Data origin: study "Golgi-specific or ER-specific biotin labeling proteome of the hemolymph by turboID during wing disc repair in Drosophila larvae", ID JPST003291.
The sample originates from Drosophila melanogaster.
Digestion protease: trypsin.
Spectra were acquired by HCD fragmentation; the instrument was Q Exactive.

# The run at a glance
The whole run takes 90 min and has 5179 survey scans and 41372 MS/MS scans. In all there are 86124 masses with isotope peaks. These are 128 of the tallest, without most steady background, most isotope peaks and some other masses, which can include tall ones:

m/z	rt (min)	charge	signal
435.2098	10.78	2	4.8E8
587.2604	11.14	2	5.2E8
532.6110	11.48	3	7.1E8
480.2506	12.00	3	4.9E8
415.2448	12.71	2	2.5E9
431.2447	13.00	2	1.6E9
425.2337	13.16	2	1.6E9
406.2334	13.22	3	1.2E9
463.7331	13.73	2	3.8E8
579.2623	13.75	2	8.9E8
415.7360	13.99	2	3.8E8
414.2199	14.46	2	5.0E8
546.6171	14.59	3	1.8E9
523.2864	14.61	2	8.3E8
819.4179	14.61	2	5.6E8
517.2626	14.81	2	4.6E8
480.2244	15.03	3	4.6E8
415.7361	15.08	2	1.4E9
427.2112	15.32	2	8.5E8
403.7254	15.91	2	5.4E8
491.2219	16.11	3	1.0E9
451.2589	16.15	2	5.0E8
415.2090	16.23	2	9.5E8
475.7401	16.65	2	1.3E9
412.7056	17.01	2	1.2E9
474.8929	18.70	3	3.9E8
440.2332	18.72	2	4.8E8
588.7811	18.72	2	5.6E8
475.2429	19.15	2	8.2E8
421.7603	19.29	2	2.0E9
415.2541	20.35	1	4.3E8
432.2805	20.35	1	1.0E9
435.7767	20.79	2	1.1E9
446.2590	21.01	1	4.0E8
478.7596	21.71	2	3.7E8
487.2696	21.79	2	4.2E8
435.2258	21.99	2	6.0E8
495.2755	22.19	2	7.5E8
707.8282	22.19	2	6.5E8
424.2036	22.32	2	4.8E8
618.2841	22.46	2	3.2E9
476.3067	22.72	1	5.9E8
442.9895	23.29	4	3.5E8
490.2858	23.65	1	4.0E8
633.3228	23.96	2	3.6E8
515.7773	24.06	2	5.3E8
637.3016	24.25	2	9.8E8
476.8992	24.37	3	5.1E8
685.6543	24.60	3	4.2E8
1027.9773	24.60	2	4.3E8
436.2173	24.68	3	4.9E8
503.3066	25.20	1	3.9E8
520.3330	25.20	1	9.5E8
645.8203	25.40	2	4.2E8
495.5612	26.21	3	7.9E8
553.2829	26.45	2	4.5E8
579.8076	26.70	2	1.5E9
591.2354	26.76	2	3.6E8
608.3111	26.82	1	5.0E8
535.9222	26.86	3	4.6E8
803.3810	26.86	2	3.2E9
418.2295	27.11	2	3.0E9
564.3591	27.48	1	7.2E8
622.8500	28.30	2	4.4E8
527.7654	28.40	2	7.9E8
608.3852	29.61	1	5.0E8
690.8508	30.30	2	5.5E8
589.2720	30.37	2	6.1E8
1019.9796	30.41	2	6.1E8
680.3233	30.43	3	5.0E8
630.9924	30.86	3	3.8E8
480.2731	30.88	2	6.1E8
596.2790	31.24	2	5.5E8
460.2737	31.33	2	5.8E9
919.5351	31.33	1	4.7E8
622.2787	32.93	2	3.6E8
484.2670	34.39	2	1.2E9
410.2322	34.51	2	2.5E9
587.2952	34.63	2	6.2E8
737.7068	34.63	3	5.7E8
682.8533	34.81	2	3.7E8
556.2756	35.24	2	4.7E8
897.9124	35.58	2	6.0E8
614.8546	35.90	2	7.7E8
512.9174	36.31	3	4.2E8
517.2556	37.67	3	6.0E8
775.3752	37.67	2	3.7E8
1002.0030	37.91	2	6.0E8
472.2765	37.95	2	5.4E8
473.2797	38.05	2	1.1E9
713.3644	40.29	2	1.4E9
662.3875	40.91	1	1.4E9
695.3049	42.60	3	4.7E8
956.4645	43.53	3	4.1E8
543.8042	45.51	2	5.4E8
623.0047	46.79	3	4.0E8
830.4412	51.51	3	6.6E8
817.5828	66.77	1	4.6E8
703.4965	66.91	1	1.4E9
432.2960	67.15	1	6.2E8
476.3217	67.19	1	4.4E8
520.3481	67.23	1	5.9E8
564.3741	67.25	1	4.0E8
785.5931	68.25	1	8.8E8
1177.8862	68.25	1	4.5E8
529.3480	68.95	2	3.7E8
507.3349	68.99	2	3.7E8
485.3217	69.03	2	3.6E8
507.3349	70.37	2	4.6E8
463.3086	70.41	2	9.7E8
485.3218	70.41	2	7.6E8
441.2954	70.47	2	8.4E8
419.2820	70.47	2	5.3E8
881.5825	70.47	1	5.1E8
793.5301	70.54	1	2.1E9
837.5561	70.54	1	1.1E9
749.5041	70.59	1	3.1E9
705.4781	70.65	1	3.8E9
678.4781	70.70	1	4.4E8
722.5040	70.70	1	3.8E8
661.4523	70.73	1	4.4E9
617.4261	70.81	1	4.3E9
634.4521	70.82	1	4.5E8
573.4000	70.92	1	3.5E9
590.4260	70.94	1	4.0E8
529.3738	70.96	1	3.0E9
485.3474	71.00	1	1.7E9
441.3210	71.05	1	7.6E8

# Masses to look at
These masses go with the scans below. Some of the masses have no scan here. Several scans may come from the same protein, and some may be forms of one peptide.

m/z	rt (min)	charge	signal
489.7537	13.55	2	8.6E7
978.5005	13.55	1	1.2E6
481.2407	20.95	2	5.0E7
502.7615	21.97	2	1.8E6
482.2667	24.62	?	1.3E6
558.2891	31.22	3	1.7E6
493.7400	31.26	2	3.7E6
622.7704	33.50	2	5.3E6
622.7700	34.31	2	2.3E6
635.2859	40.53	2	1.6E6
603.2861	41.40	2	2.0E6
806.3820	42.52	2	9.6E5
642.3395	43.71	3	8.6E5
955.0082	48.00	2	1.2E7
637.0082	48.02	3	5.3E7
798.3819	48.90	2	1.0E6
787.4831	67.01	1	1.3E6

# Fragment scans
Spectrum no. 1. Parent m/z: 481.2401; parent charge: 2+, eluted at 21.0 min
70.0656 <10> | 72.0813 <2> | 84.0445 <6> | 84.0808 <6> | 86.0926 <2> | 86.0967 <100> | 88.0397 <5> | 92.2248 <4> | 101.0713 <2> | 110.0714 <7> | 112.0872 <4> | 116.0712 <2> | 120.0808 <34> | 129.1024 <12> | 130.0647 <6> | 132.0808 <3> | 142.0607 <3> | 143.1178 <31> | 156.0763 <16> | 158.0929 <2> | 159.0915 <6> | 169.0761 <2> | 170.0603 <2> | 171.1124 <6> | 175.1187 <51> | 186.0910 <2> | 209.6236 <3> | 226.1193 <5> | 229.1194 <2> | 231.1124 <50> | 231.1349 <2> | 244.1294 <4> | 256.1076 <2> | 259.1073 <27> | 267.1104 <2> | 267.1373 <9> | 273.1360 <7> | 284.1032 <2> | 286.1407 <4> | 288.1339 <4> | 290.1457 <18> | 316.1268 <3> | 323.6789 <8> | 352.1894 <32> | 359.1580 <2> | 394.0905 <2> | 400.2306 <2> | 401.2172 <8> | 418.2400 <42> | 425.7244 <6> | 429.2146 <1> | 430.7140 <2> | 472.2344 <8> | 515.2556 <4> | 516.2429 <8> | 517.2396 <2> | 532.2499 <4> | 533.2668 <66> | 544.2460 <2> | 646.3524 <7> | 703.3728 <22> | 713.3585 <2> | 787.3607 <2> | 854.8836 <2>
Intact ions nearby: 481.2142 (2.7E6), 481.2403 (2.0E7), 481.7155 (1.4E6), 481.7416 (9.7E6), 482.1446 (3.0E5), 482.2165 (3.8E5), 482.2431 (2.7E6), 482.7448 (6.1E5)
Candidates, best first:
1. [-17.0265]-QFGLDKDR	near certain
Marked peaks:
86.10: immonium L/I
533.27: y4
175.12: y1
231.11: a2
418.24: y3
120.08: immonium F
352.19: y6++
143.12: internal-GL-CO
259.11: b2
703.37: y6
290.15: y2
267.14: y4++
323.68: y5++
516.24: y4-NH3
401.22: y3-NH3
472.23: p-H2O++
646.35: y5
425.72: y7++
171.11: internal-GL
84.04: a1
84.08: immonium K-NH3
88.04: immonium D
112.09: immonium R-NH3
286.14: internal-GLD
288.13: a3
244.13: internal-DK
515.26: y4-H2O
316.13: b3
787.36: b7
158.09: y1-NH3
359.16: internal-DKD
101.07: immonium Q
400.23: y3-H2O
229.12: internal-LD
429.21: b4

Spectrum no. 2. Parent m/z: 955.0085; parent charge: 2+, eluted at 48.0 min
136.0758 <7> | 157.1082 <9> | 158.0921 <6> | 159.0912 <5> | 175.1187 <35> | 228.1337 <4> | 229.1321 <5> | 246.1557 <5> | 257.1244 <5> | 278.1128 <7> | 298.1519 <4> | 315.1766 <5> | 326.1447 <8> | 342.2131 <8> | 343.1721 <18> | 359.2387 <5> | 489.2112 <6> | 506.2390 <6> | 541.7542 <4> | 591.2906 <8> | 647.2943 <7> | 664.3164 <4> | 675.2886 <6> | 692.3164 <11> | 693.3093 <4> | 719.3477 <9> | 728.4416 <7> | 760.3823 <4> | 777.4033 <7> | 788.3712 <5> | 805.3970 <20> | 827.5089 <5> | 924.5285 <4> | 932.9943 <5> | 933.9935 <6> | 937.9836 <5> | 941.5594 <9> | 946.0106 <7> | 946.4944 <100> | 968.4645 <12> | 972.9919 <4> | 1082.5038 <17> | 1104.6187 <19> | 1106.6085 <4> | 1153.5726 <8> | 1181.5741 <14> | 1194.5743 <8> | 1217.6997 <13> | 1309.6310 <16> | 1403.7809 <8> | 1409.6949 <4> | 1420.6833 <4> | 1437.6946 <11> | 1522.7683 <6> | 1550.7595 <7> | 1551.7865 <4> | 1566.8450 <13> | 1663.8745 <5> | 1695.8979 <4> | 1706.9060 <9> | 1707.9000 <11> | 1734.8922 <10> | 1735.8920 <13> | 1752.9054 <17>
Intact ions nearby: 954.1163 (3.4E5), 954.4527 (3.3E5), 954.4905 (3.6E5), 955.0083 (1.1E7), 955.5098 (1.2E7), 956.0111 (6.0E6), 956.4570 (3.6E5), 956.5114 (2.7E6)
Candidates, best first:
1. RGEYWIYNVQQILAR	near certain
Marked peaks:
946.49: p-NH3++
175.12: y1
805.40: b6
1104.62: y9
343.17: b3
1082.50: b8
1752.91: y14
1309.63: b10
1181.57: b9
1566.85: y12
1735.89: y14-NH3
1217.70: y10
968.46: b7
1437.69: b11
692.32: b5
1707.90: a14 M+1
1734.89: b14
1706.91: a14
941.56: y8
719.35: b11++
157.11: y1-H2O
1403.78: y11
591.29: b9++
342.21: y3-NH3
1153.57: a9
326.14: b3-NH3
1550.76: b12
777.40: a6
136.08: immonium Y
728.44: y6
278.11: internal-YN
946.01: p-H2O++
489.21: b4-NH3
675.29: b5-NH3
506.24: b4
158.09: y1-NH3
246.16: y2
359.24: y3
827.51: y7
159.09: immonium W
1663.87: b13
229.13: y2-NH3
257.12: internal-QQ
788.37: b6-NH3
315.18: a3
664.32: a5
541.75: b8++
1695.90: y13
1409.69: a11
924.53: y8-NH3
228.13: internal-VQ

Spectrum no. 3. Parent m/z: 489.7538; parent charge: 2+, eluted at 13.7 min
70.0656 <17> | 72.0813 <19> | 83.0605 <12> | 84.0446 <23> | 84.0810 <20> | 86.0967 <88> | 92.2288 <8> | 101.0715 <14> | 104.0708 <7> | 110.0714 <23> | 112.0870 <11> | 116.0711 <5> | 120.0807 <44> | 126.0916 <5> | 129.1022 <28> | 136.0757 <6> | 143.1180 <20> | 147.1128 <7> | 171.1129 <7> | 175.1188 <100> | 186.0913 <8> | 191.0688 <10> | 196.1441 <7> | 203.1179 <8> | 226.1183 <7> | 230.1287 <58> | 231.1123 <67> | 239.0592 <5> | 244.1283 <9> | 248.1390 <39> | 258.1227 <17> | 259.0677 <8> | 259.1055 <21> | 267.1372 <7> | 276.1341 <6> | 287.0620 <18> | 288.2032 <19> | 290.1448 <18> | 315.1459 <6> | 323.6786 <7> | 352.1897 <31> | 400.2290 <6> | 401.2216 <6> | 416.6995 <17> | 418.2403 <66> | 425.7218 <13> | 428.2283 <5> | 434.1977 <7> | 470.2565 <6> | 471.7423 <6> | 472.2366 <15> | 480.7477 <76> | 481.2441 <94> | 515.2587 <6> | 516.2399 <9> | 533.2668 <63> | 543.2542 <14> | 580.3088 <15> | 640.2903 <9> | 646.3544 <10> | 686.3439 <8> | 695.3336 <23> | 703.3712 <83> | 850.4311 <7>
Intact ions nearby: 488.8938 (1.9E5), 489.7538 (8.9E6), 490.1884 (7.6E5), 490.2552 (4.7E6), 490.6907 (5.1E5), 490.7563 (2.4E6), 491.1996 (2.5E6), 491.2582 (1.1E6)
Compared with scan 1, the neutral mass is about 17.03 Da heavier. Recurring here: that scan's y3, y4, y4++, y5, y5++, y6, y6++ and y7++. Shifted by that mass: that scan's b2 to 276.13.
Candidates, best first:
1. QFGLDKDR	near certain
Marked peaks:
175.12: y1
481.24: p-NH3++
86.10: immonium L/I
703.37: y6
480.75: p-H2O++
418.24: y3
533.27: y4
120.08: immonium F
248.14: a2
352.19: y6++
84.04: immonium Q-NH3
259.11: b2-NH3
84.08: immonium K-NH3
143.12: internal-GL-CO
290.14: y2
258.12: b2-H2O
472.24: internal-LDKD
101.07: a1
543.25: b5-H2O
425.72: y7++
112.09: immonium R-NH3
646.35: y5
244.13: internal-DK
516.24: y4-NH3
686.34: y6-NH3
267.14: y4++
323.68: y5++
171.11: internal-GL
276.13: b2
400.23: y3-H2O
515.26: y4-H2O
315.15: b3-H2O
428.23: b4-H2O

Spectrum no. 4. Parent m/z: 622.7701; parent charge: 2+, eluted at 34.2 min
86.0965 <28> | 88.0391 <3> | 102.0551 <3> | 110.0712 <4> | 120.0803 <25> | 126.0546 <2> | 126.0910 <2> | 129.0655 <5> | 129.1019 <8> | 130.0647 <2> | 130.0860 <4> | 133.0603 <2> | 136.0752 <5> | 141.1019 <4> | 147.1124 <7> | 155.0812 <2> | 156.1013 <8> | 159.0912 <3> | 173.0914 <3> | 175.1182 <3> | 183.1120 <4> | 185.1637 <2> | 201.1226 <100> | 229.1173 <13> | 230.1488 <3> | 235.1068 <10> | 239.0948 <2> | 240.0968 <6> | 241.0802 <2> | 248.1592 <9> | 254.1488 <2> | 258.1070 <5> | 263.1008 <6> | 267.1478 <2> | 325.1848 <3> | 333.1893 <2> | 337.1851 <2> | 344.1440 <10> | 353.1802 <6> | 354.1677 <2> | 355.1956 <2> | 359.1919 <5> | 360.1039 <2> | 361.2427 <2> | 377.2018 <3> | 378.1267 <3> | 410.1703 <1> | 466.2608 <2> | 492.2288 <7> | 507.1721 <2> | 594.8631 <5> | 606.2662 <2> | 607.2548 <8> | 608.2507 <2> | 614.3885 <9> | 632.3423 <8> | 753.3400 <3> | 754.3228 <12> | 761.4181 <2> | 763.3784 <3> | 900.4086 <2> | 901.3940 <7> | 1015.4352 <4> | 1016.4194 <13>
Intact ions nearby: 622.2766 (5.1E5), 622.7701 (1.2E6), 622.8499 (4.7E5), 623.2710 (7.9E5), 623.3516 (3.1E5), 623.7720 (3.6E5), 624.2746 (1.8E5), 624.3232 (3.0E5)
Candidates, best first:
1. DIDFFN[+0.9840]DETK	near certain
Marked peaks:
201.12: a2
86.10: immonium L/I
120.08: immonium F
229.12: b2
1016.42: y8
754.32: y6
344.14: b3
235.11: internal-DF-CO
248.16: y2
129.10: y1-H2O
607.25: y5
901.39: y7
492.23: y4
147.11: y1
263.10: internal-DF
359.19: y3-H2O
130.09: y1-NH3
377.20: y3
88.04: a1
102.06: immonium E
378.13: internal-FN[+0.9840]D
230.15: y2-H2O
507.17: internal-FN[+0.9840]DE
360.10: internal-N[+0.9840]DE
410.17: internal-DFF

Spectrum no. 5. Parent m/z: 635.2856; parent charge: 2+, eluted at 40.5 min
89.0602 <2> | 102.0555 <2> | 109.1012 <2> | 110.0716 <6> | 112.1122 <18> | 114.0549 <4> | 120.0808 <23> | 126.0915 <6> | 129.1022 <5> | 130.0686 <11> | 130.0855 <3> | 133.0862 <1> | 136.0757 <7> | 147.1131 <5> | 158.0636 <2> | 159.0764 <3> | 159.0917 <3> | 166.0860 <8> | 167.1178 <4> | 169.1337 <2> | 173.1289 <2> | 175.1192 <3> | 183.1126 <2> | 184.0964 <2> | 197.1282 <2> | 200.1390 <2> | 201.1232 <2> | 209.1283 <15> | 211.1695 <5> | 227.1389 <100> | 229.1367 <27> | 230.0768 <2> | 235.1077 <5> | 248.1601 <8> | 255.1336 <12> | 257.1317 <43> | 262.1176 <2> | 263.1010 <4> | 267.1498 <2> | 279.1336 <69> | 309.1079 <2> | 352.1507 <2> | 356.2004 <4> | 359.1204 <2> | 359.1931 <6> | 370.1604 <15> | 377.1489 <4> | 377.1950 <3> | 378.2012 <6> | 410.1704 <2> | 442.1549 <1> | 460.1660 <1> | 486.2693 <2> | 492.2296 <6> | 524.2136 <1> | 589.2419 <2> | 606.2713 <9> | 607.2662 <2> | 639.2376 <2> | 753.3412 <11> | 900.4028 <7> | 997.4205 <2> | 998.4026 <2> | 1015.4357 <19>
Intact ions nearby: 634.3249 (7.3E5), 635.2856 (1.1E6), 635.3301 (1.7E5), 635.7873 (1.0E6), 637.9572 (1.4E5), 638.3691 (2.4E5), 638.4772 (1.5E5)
Compared with scan 4, the neutral mass is about 25.03 Da heavier. Shared peaks include that scan's y1, y2 and y4.
Candidates, best first:
1. [+26.0157]-DIDFFNDETK	likely
Marked peaks:
227.14: a2
120.08: immonium F
1015.44: y8
370.16: b3
255.13: b2
753.34: y6
606.27: y5
248.16: y2
900.40: y7
359.19: y3-H2O
492.23: y4
129.10: y1-H2O
147.11: y1
235.11: internal-DF-CO
114.05: a1
263.10: internal-DF
130.09: y1-NH3
589.24: y5-NH3
102.06: immonium E
998.40: y8-NH3
230.08: internal-ND
410.17: internal-DFF
359.12: internal-NDE
352.15: b3-H2O
262.12: internal-FN
997.42: y8-H2O
460.17: internal-NDET
524.21: internal-DFFN

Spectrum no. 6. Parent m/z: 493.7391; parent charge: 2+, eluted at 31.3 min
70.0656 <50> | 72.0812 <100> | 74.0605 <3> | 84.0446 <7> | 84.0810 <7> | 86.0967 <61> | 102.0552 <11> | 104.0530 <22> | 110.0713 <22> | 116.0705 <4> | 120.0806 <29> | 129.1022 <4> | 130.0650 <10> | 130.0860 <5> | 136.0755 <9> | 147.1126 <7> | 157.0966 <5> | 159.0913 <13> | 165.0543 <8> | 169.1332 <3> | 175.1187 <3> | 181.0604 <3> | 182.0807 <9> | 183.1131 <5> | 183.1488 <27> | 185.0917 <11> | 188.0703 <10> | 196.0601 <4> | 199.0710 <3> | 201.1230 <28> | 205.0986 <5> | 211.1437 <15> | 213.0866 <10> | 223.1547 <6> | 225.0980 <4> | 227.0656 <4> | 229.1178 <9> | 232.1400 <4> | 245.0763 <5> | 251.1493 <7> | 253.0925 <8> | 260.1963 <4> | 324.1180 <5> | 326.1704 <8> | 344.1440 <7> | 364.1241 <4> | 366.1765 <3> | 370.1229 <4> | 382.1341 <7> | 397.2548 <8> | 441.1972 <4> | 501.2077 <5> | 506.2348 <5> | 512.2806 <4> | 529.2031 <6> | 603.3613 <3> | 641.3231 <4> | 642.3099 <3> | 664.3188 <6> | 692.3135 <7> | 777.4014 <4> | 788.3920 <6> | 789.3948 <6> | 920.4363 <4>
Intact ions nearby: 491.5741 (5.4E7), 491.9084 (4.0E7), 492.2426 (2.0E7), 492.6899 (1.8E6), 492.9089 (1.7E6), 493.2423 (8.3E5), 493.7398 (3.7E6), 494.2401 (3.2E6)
Candidates, best first:
1. RGEYWIY	long shot
Marked peaks:
86.10: immonium L/I
159.09: immonium W
102.06: immonium E
136.08: immonium Y
182.08: y1
84.04: immonium E-H2O
692.31: b5
664.32: a5
506.23: b4

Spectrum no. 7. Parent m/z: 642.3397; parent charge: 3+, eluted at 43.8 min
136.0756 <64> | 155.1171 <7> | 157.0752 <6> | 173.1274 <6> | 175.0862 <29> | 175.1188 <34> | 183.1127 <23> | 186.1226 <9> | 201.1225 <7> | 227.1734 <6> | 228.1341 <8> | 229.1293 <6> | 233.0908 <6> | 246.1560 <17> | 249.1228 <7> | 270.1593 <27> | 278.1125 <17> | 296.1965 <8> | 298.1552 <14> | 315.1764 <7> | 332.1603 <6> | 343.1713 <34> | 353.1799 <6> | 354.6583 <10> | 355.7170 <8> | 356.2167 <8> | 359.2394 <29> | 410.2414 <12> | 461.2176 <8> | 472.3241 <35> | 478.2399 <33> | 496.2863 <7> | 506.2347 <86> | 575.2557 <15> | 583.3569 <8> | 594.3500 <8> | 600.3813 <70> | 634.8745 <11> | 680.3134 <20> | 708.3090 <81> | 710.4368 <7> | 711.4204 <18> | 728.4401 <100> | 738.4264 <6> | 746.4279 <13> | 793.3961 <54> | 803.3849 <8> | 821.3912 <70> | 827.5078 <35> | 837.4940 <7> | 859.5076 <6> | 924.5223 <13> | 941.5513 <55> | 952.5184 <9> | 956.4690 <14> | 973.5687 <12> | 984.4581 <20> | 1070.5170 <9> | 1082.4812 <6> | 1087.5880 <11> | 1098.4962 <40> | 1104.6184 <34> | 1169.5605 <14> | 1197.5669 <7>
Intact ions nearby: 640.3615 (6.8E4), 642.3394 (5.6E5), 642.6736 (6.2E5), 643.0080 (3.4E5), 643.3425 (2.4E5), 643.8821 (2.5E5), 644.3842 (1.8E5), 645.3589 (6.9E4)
Compared with scan 2, the neutral mass is about 15.99 Da heavier. Shared peaks include that scan's b4, y1, y2, y3, y6, y7, y8 and y9. Moved by the same mass: scan 2's b5 to 708.31, b6 to 821.39, b7 to 984.46, b8 to 1098.50, b9 to 1197.57.
Candidates, best first:
1. RGEYW[+15.9949]IYNVQQILAR	very likely
Marked peaks:
728.44: y6
506.23: b4
708.31: b5
821.39: b6
600.38: y5
136.08: immonium Y
941.55: y8
793.40: a6
1098.50: b8
472.32: y4
827.51: y7
1104.62: y9
343.17: b3
175.12: y1
478.24: a4
359.24: y3
984.46: b7
680.31: a5
711.42: y6-NH3
246.16: y2
278.11: internal-YN
924.52: y8-NH3
1087.59: y9-NH3
354.66: b5++
583.36: y5-NH3
803.38: b6-H2O
228.13: internal-VQ
1197.57: b9
315.18: a3
229.13: y2-NH3
227.17: internal-IL

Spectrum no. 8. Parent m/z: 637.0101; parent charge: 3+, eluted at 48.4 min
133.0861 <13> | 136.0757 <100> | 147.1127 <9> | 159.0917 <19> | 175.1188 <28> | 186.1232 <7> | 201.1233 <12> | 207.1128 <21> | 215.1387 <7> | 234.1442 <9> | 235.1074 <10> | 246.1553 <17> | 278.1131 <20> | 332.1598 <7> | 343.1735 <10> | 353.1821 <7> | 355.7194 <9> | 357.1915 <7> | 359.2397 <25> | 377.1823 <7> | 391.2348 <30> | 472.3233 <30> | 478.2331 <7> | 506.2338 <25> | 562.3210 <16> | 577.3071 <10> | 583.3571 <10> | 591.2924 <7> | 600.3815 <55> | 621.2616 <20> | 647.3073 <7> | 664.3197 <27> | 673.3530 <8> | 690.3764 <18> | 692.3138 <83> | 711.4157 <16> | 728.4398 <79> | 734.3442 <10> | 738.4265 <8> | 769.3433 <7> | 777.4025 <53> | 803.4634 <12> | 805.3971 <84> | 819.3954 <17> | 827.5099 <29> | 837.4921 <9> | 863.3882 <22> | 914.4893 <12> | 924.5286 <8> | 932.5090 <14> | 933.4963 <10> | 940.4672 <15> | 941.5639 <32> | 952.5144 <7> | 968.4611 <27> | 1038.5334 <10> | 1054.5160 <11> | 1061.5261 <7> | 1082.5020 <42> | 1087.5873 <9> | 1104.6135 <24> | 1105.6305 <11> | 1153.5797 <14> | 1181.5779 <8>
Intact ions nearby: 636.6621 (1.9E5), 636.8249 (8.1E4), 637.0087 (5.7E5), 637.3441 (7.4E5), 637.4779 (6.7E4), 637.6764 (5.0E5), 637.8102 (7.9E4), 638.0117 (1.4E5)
Same neutral mass as scan 2, in a different charge state and at about the same time. The peaks in common include that scan's b9, b9++, y1, y2, y3, y6, y7 and y9.
Candidates, best first:
1. RGEYWIYNVQQILAR	near certain
Marked peaks:
136.08: immonium Y
805.40: b6
692.31: b5
728.44: y6
600.38: y5
777.40: a6
1082.50: b8
472.32: y4
827.51: y7
175.12: y1
664.32: a5
968.46: b7
359.24: y3
506.23: b4
1104.61: y9
278.11: internal-YN
159.09: immonium W
246.16: y2
711.42: y6-NH3
940.47: a7
1153.58: a9
343.17: b3
583.36: y5-NH3
1087.59: y9-NH3
1181.58: b9
924.53: y8-NH3
377.18: internal-YNV
591.29: b9++

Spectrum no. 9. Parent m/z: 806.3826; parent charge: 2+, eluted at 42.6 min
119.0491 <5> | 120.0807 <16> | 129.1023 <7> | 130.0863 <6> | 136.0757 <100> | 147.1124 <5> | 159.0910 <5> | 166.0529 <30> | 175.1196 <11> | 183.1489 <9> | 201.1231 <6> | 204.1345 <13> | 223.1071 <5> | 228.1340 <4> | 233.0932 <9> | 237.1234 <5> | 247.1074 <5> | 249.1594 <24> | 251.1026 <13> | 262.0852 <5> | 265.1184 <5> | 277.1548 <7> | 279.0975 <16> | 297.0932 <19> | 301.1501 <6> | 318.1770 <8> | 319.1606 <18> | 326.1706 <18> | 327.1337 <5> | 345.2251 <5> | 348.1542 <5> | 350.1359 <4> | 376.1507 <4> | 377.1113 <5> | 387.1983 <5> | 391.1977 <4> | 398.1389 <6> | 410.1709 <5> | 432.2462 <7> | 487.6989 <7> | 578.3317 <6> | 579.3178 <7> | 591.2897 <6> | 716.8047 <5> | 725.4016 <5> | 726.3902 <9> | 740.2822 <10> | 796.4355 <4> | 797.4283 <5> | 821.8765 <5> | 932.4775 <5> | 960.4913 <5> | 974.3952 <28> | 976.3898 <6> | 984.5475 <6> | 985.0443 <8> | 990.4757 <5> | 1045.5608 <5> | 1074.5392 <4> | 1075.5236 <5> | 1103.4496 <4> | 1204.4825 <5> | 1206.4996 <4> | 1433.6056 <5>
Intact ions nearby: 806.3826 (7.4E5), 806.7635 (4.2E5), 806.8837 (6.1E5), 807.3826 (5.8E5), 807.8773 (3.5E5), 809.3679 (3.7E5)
Candidates, best first:
1. YLNM[+15.9949]DYAFFLNGK	very likely
Marked peaks:
136.08: immonium Y
249.16: a2
120.08: immonium F
204.13: y2
318.18: y3
129.10: y1-H2O
277.15: b2
130.09: y1-NH3
301.15: y3-NH3
578.33: y5
725.40: y6
377.11: internal-NM[+15.9949]D
147.11: y1
391.20: b3
796.44: y7
350.14: internal-DYA

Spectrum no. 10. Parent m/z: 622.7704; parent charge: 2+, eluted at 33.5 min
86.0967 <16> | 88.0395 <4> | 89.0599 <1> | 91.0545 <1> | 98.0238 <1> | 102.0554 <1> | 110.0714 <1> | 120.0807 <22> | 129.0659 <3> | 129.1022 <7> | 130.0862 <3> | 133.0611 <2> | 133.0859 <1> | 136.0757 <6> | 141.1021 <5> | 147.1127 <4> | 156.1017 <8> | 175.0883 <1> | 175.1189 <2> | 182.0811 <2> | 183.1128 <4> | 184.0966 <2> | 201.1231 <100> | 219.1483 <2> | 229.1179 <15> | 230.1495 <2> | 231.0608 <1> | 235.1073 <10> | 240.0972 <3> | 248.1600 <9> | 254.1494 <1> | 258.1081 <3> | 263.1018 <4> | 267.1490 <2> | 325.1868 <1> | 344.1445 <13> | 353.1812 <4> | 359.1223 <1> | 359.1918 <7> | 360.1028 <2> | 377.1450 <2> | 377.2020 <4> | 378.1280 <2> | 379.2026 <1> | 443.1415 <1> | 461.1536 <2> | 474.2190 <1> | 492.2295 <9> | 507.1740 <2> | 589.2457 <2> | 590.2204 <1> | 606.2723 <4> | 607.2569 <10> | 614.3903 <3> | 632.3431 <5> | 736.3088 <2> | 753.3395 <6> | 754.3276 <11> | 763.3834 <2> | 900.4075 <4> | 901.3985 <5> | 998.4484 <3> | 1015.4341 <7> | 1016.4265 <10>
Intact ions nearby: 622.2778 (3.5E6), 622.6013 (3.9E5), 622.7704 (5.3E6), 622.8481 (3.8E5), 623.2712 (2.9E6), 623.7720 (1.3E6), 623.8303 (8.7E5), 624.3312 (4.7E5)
The same precursor as scan 4. Recurring here: scan 4's y1, y2, y3, y4, y5, y6, y7 and y8.
Candidates, best first:
1. DIDFFN[+0.9840]DETK	near certain
Marked peaks:
201.12: a2
120.08: immonium F
86.10: immonium L/I
229.12: b2
344.14: b3
754.33: y6
607.26: y5
235.11: internal-DF-CO
1016.43: y8
248.16: y2
492.23: y4
129.10: y1-H2O
359.19: y3-H2O
901.40: y7
147.11: y1
263.10: internal-DF
377.20: y3
88.04: a1
130.09: y1-NH3
378.13: internal-FN[+0.9840]D
589.25: y5-H2O
230.15: y2-H2O
360.10: internal-N[+0.9840]DE
507.17: internal-FN[+0.9840]DE
461.15: internal-N[+0.9840]DET
736.31: y6-H2O
102.06: immonium E
231.06: internal-N[+0.9840]D
474.22: y4-H2O

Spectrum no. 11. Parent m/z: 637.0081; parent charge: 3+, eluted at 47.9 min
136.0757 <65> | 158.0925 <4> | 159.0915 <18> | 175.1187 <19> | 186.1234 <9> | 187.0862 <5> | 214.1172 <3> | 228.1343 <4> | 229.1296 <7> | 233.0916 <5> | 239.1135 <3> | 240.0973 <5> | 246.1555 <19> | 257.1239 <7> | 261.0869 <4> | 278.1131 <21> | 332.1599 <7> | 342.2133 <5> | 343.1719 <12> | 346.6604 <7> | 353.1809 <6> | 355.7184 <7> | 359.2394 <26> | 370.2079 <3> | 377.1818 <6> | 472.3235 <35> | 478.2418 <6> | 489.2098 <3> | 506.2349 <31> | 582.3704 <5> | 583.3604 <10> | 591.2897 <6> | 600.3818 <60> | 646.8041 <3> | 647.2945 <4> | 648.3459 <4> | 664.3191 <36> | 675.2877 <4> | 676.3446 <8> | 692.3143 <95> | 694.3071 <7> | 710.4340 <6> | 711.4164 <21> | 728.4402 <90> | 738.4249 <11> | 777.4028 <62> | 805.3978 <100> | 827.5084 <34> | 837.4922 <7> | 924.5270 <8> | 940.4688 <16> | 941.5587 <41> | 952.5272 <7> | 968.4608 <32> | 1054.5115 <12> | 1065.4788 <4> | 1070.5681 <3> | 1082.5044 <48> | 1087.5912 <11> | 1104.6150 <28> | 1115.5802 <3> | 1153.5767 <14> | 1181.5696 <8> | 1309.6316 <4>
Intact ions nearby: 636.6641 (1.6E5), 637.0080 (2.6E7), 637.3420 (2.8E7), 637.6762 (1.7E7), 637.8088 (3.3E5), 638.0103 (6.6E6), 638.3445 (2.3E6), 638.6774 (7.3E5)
Same neutral mass as scan 2, in a different charge state and at about the same time. Shared peaks include scan 2's b10, y1, y2, y3, y6, y7, y8 and y9.
Candidates, best first:
1. RGEYWIYNVQQILAR	near certain
Marked peaks:
805.40: b6
692.31: b5
728.44: y6
136.08: immonium Y
777.40: a6
600.38: y5
1082.50: b8
941.56: y8
664.32: a5
472.32: y4
827.51: y7
968.46: b7
506.23: b4
1104.62: y9
359.24: y3
711.42: y6-NH3
278.11: internal-YN
175.12: y1
246.16: y2
159.09: immonium W
940.47: a7
1153.58: a9
343.17: b3
1054.51: a8
1087.59: y9-NH3
583.36: y5-NH3
186.12: internal-NV-CO
924.53: y8-NH3
1181.57: b9
346.66: b5++
257.12: internal-QQ
229.13: y2-NH3
377.18: internal-YNV
478.24: a4
591.29: b9++
342.21: y3-NH3
158.09: y1-NH3
228.13: internal-VQ
1309.63: b10
1065.48: b8-NH3
675.29: b5-NH3
489.21: b4-NH3
214.12: internal-NV
646.80: b10-NH3++
370.21: internal-QQI

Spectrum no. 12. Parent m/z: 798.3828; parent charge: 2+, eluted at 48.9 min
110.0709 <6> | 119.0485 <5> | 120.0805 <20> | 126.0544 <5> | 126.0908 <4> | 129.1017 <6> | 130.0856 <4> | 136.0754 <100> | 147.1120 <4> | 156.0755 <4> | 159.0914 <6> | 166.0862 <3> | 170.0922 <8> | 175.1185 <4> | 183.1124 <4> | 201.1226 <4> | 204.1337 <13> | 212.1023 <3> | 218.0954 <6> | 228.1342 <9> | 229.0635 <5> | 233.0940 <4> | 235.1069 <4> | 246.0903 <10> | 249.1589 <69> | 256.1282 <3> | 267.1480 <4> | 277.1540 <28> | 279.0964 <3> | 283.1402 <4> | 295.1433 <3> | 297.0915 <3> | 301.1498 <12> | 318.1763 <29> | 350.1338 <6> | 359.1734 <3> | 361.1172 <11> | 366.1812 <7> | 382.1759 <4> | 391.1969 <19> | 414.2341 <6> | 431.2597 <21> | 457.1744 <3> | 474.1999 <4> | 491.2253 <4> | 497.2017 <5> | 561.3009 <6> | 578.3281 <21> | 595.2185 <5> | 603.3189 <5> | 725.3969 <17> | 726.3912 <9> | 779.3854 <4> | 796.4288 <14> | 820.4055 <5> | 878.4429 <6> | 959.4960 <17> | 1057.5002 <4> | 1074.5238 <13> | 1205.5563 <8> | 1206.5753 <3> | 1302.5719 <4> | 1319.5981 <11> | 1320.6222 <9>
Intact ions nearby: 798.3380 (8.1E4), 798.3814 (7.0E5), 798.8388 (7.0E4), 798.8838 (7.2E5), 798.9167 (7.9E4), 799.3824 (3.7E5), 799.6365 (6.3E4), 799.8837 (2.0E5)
Relative to scan 9, the neutral mass is about 16.00 Da lighter. Recurring here: that scan's b2, b3, y1, y2, y3, y5, y6 and y7.
Candidates, best first:
1. YLNMDYAFFLNGK	near certain
Marked peaks:
136.08: immonium Y
249.16: a2
318.18: y3
277.15: b2
578.33: y5
431.26: y4
120.08: immonium F
391.20: b3
959.50: y8
725.40: y6
796.43: y7
1074.52: y9
204.13: y2
301.15: y3-NH3
1319.60: y11
361.12: internal-NMD
246.09: internal-NM
228.13: internal-LN
1205.56: y10
366.18: internal-AFF
129.10: y1-H2O
350.13: internal-DYA
561.30: y5-NH3
414.23: y4-NH3
218.10: internal-NM-CO
497.20: internal-DYAF
267.15: internal-FF-CO
147.11: y1
382.18: internal-YAF
1302.57: y11-NH3
235.11: internal-YA
1057.50: y9-NH3
130.09: y1-NH3
474.20: internal-LNMD
295.14: internal-FF
359.17: internal-LNM
279.10: internal-DY

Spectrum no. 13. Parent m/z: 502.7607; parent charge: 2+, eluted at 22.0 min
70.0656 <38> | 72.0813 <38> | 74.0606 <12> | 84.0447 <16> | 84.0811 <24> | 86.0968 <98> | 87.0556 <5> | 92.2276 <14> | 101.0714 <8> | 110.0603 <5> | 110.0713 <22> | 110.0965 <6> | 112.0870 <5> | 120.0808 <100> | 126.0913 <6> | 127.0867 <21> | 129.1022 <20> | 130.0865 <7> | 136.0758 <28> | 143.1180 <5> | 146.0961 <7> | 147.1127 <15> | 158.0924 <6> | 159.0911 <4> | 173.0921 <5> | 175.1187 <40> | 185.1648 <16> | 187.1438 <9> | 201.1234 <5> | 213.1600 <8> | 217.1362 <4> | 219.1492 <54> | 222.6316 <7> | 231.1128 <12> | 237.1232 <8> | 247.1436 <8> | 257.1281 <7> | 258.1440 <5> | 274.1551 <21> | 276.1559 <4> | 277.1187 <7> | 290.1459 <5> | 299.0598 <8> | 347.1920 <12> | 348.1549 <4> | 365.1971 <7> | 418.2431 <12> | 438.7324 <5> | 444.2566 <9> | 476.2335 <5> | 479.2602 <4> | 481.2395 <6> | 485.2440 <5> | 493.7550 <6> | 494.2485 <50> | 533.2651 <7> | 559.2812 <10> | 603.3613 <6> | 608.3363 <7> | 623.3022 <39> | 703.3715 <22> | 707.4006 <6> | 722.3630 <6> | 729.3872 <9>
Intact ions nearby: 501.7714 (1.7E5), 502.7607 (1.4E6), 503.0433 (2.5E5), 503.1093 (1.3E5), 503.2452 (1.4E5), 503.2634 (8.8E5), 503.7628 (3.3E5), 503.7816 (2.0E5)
Candidates, best first: no confident match

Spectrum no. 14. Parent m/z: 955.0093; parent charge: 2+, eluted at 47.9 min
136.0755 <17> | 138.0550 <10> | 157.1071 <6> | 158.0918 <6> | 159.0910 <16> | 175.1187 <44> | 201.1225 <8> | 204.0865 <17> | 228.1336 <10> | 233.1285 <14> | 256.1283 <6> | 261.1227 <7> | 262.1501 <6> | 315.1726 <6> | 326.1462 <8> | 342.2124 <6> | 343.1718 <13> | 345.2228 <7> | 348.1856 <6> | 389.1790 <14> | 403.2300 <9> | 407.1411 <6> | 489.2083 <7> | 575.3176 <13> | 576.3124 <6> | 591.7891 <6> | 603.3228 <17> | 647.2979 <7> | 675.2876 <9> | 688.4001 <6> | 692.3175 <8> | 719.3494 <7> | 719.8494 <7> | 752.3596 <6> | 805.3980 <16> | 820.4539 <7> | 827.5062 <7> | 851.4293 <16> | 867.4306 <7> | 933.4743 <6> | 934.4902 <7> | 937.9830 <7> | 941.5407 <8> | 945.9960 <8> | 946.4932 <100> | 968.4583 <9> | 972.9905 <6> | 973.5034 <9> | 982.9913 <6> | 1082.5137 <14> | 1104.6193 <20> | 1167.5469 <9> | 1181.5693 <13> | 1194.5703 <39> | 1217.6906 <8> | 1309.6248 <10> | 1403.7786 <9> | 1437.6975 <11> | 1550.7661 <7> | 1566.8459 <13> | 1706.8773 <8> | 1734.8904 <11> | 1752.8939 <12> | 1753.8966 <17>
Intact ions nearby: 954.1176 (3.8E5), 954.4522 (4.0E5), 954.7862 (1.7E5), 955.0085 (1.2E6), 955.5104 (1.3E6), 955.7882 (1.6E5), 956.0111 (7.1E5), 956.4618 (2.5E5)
Same neutral mass as scan 11, in a different charge state and at about the same time. Recurring here: that scan's b7, b8, b9, b10, y1, y7, y8 and y9.
Candidates, best first:
1. RGEYWIYNVQQILAR	near certain
Marked peaks:
946.49: p-NH3++
175.12: y1
1104.62: y9
136.08: immonium Y
1753.90: y14 M+1
805.40: b6
159.09: immonium W
1082.51: b8
343.17: b3
1181.57: b9
1566.85: y12
1752.89: y14
1734.89: b14
1437.70: b11
228.13: internal-VQ
1309.62: b10
675.29: b5-NH3
1403.78: y11
968.46: b7
946.00: p-H2O++
326.15: b3-NH3
692.32: b5
941.54: y8
1217.69: y10
719.85: b11++ M+1
719.35: b11++
489.21: b4-NH3
1550.77: b12
827.51: y7
157.11: y1-H2O
315.17: a3
158.09: y1-NH3
342.21: y3-NH3

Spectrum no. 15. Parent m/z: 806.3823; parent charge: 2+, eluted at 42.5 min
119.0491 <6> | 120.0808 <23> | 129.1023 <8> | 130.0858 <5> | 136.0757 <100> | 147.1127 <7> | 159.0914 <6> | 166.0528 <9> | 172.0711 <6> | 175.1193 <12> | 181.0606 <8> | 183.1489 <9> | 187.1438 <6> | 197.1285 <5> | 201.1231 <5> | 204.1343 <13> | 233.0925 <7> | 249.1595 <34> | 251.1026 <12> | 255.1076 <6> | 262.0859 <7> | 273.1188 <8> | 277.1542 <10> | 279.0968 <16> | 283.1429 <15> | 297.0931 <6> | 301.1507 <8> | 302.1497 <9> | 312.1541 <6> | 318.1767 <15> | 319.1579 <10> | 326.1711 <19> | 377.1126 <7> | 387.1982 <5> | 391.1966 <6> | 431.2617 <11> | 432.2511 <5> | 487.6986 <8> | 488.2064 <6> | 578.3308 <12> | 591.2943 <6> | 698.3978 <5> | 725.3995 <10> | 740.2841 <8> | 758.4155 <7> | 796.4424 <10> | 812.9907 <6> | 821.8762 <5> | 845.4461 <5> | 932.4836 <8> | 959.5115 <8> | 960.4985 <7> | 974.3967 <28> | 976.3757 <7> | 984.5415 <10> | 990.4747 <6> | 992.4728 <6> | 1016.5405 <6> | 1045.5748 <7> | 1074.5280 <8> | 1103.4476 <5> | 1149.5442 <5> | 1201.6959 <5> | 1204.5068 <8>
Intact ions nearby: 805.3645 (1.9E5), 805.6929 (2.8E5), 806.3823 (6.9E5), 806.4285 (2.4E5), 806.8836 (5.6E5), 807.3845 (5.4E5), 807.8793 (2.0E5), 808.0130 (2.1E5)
Same precursor as scan 9 and at about the same time. Recurring here: that scan's b2, b3, y1, y2, y3, y5, y6 and y7.
Candidates, best first:
1. YLNM[+15.9949]DYAFFLNGK	near certain
Marked peaks:
136.08: immonium Y
249.16: a2
120.08: immonium F
279.10: internal-DY
318.18: y3
204.13: y2
578.33: y5
251.10: internal-DY-CO
431.26: y4
277.15: b2
796.44: y7
725.40: y6
959.51: y8
129.10: y1-H2O
301.15: y3-NH3
1074.53: y9
262.09: internal-NM[+15.9949]
147.11: y1
377.11: internal-NM[+15.9949]D
391.20: b3
172.07: internal-NG
130.09: y1-NH3

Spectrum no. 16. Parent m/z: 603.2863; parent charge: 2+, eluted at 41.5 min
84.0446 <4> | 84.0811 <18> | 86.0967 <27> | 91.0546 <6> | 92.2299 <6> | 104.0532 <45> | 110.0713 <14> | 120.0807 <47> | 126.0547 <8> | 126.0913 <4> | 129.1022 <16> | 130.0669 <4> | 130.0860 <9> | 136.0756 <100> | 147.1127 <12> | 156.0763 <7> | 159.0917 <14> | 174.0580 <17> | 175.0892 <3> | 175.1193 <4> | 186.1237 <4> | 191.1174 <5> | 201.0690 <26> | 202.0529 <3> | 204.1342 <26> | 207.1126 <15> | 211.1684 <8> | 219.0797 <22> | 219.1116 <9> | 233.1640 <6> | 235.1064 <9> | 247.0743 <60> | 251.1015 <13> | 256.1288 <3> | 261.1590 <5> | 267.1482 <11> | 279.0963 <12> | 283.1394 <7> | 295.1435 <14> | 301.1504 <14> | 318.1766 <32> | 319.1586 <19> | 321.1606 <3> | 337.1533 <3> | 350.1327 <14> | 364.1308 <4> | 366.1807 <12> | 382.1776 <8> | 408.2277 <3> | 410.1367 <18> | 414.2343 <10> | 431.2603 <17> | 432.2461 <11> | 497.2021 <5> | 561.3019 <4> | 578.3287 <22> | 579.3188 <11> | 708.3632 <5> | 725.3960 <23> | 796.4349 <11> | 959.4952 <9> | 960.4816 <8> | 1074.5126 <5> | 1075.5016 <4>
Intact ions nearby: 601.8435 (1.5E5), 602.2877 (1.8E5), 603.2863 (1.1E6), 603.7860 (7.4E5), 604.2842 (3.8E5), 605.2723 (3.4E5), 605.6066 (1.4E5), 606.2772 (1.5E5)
Relative to scan 12, the neutral mass is about 390.19 Da lighter. Recurring here: that scan's y1, y2, y3, y4, y5, y6, y7 and y8.
Candidates, best first:
1. MDYAFFLNGK	near certain
Marked peaks:
136.08: immonium Y
247.07: b2
120.08: immonium F
104.05: immonium M
318.18: y3
86.10: immonium L/I
204.13: y2
725.40: y6
219.08: a2
578.33: y5
84.08: immonium K-NH3
410.14: b3
431.26: y4
129.10: y1-H2O
207.11: internal-YA-CO
350.13: internal-DYA
301.15: y3-NH3
295.14: internal-FF
251.10: internal-DY-CO
147.11: y1
366.18: internal-AFF
279.10: internal-DY
796.43: y7
267.15: internal-FF-CO
414.23: y4-NH3
219.11: internal-AF
235.11: internal-YA
959.50: y8
130.09: y1-NH3
382.18: internal-YAF
233.16: internal-FL-CO
497.20: internal-DYAF
191.12: internal-AF-CO
261.16: internal-FL
708.36: y6-NH3
561.30: y5-NH3
186.12: y2-H2O
408.23: internal-FFL

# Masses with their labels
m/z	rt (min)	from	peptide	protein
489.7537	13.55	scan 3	QFGLDKDR	Lsp1gamma
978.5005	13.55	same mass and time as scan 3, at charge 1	QFGLDKDR	Lsp1gamma
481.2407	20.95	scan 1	[-17.0265]-QFGLDKDR	Lsp1gamma
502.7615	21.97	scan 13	unlabelled	-
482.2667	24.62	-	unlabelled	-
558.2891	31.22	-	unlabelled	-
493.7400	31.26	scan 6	RGEYWIY (only a guess)	Lsp1gamma, if the peptide is right
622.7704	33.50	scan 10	DIDFFN[+0.9840]DETK	Lsp1gamma
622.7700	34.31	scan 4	DIDFFN[+0.9840]DETK	Lsp1gamma
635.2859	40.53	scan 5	[+26.0157]-DIDFFNDETK (uncertain)	Lsp1gamma, if the peptide is right
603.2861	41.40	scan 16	MDYAFFLNGK	Lsp1gamma
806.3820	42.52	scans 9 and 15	YLNM[+15.9949]DYAFFLNGK	Lsp1gamma
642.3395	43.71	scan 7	RGEYW[+15.9949]IYNVQQILAR	Lsp1gamma
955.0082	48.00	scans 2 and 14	RGEYWIYNVQQILAR	Lsp1gamma
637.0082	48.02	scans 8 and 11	RGEYWIYNVQQILAR	Lsp1gamma
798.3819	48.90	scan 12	YLNMDYAFFLNGK	Lsp1gamma
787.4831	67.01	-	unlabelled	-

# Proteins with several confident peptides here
- Scans 1, 2, 3, 4, 7, 8, 9, 10, 11, 12, 14, 15 and 16: 5 peptides of Larval serum protein 1 gamma chain (Lsp1gamma, P11997). These scans cover residues 271-280 and 296-331 of its 772 residues. Scans 5 and 6 may belong here too.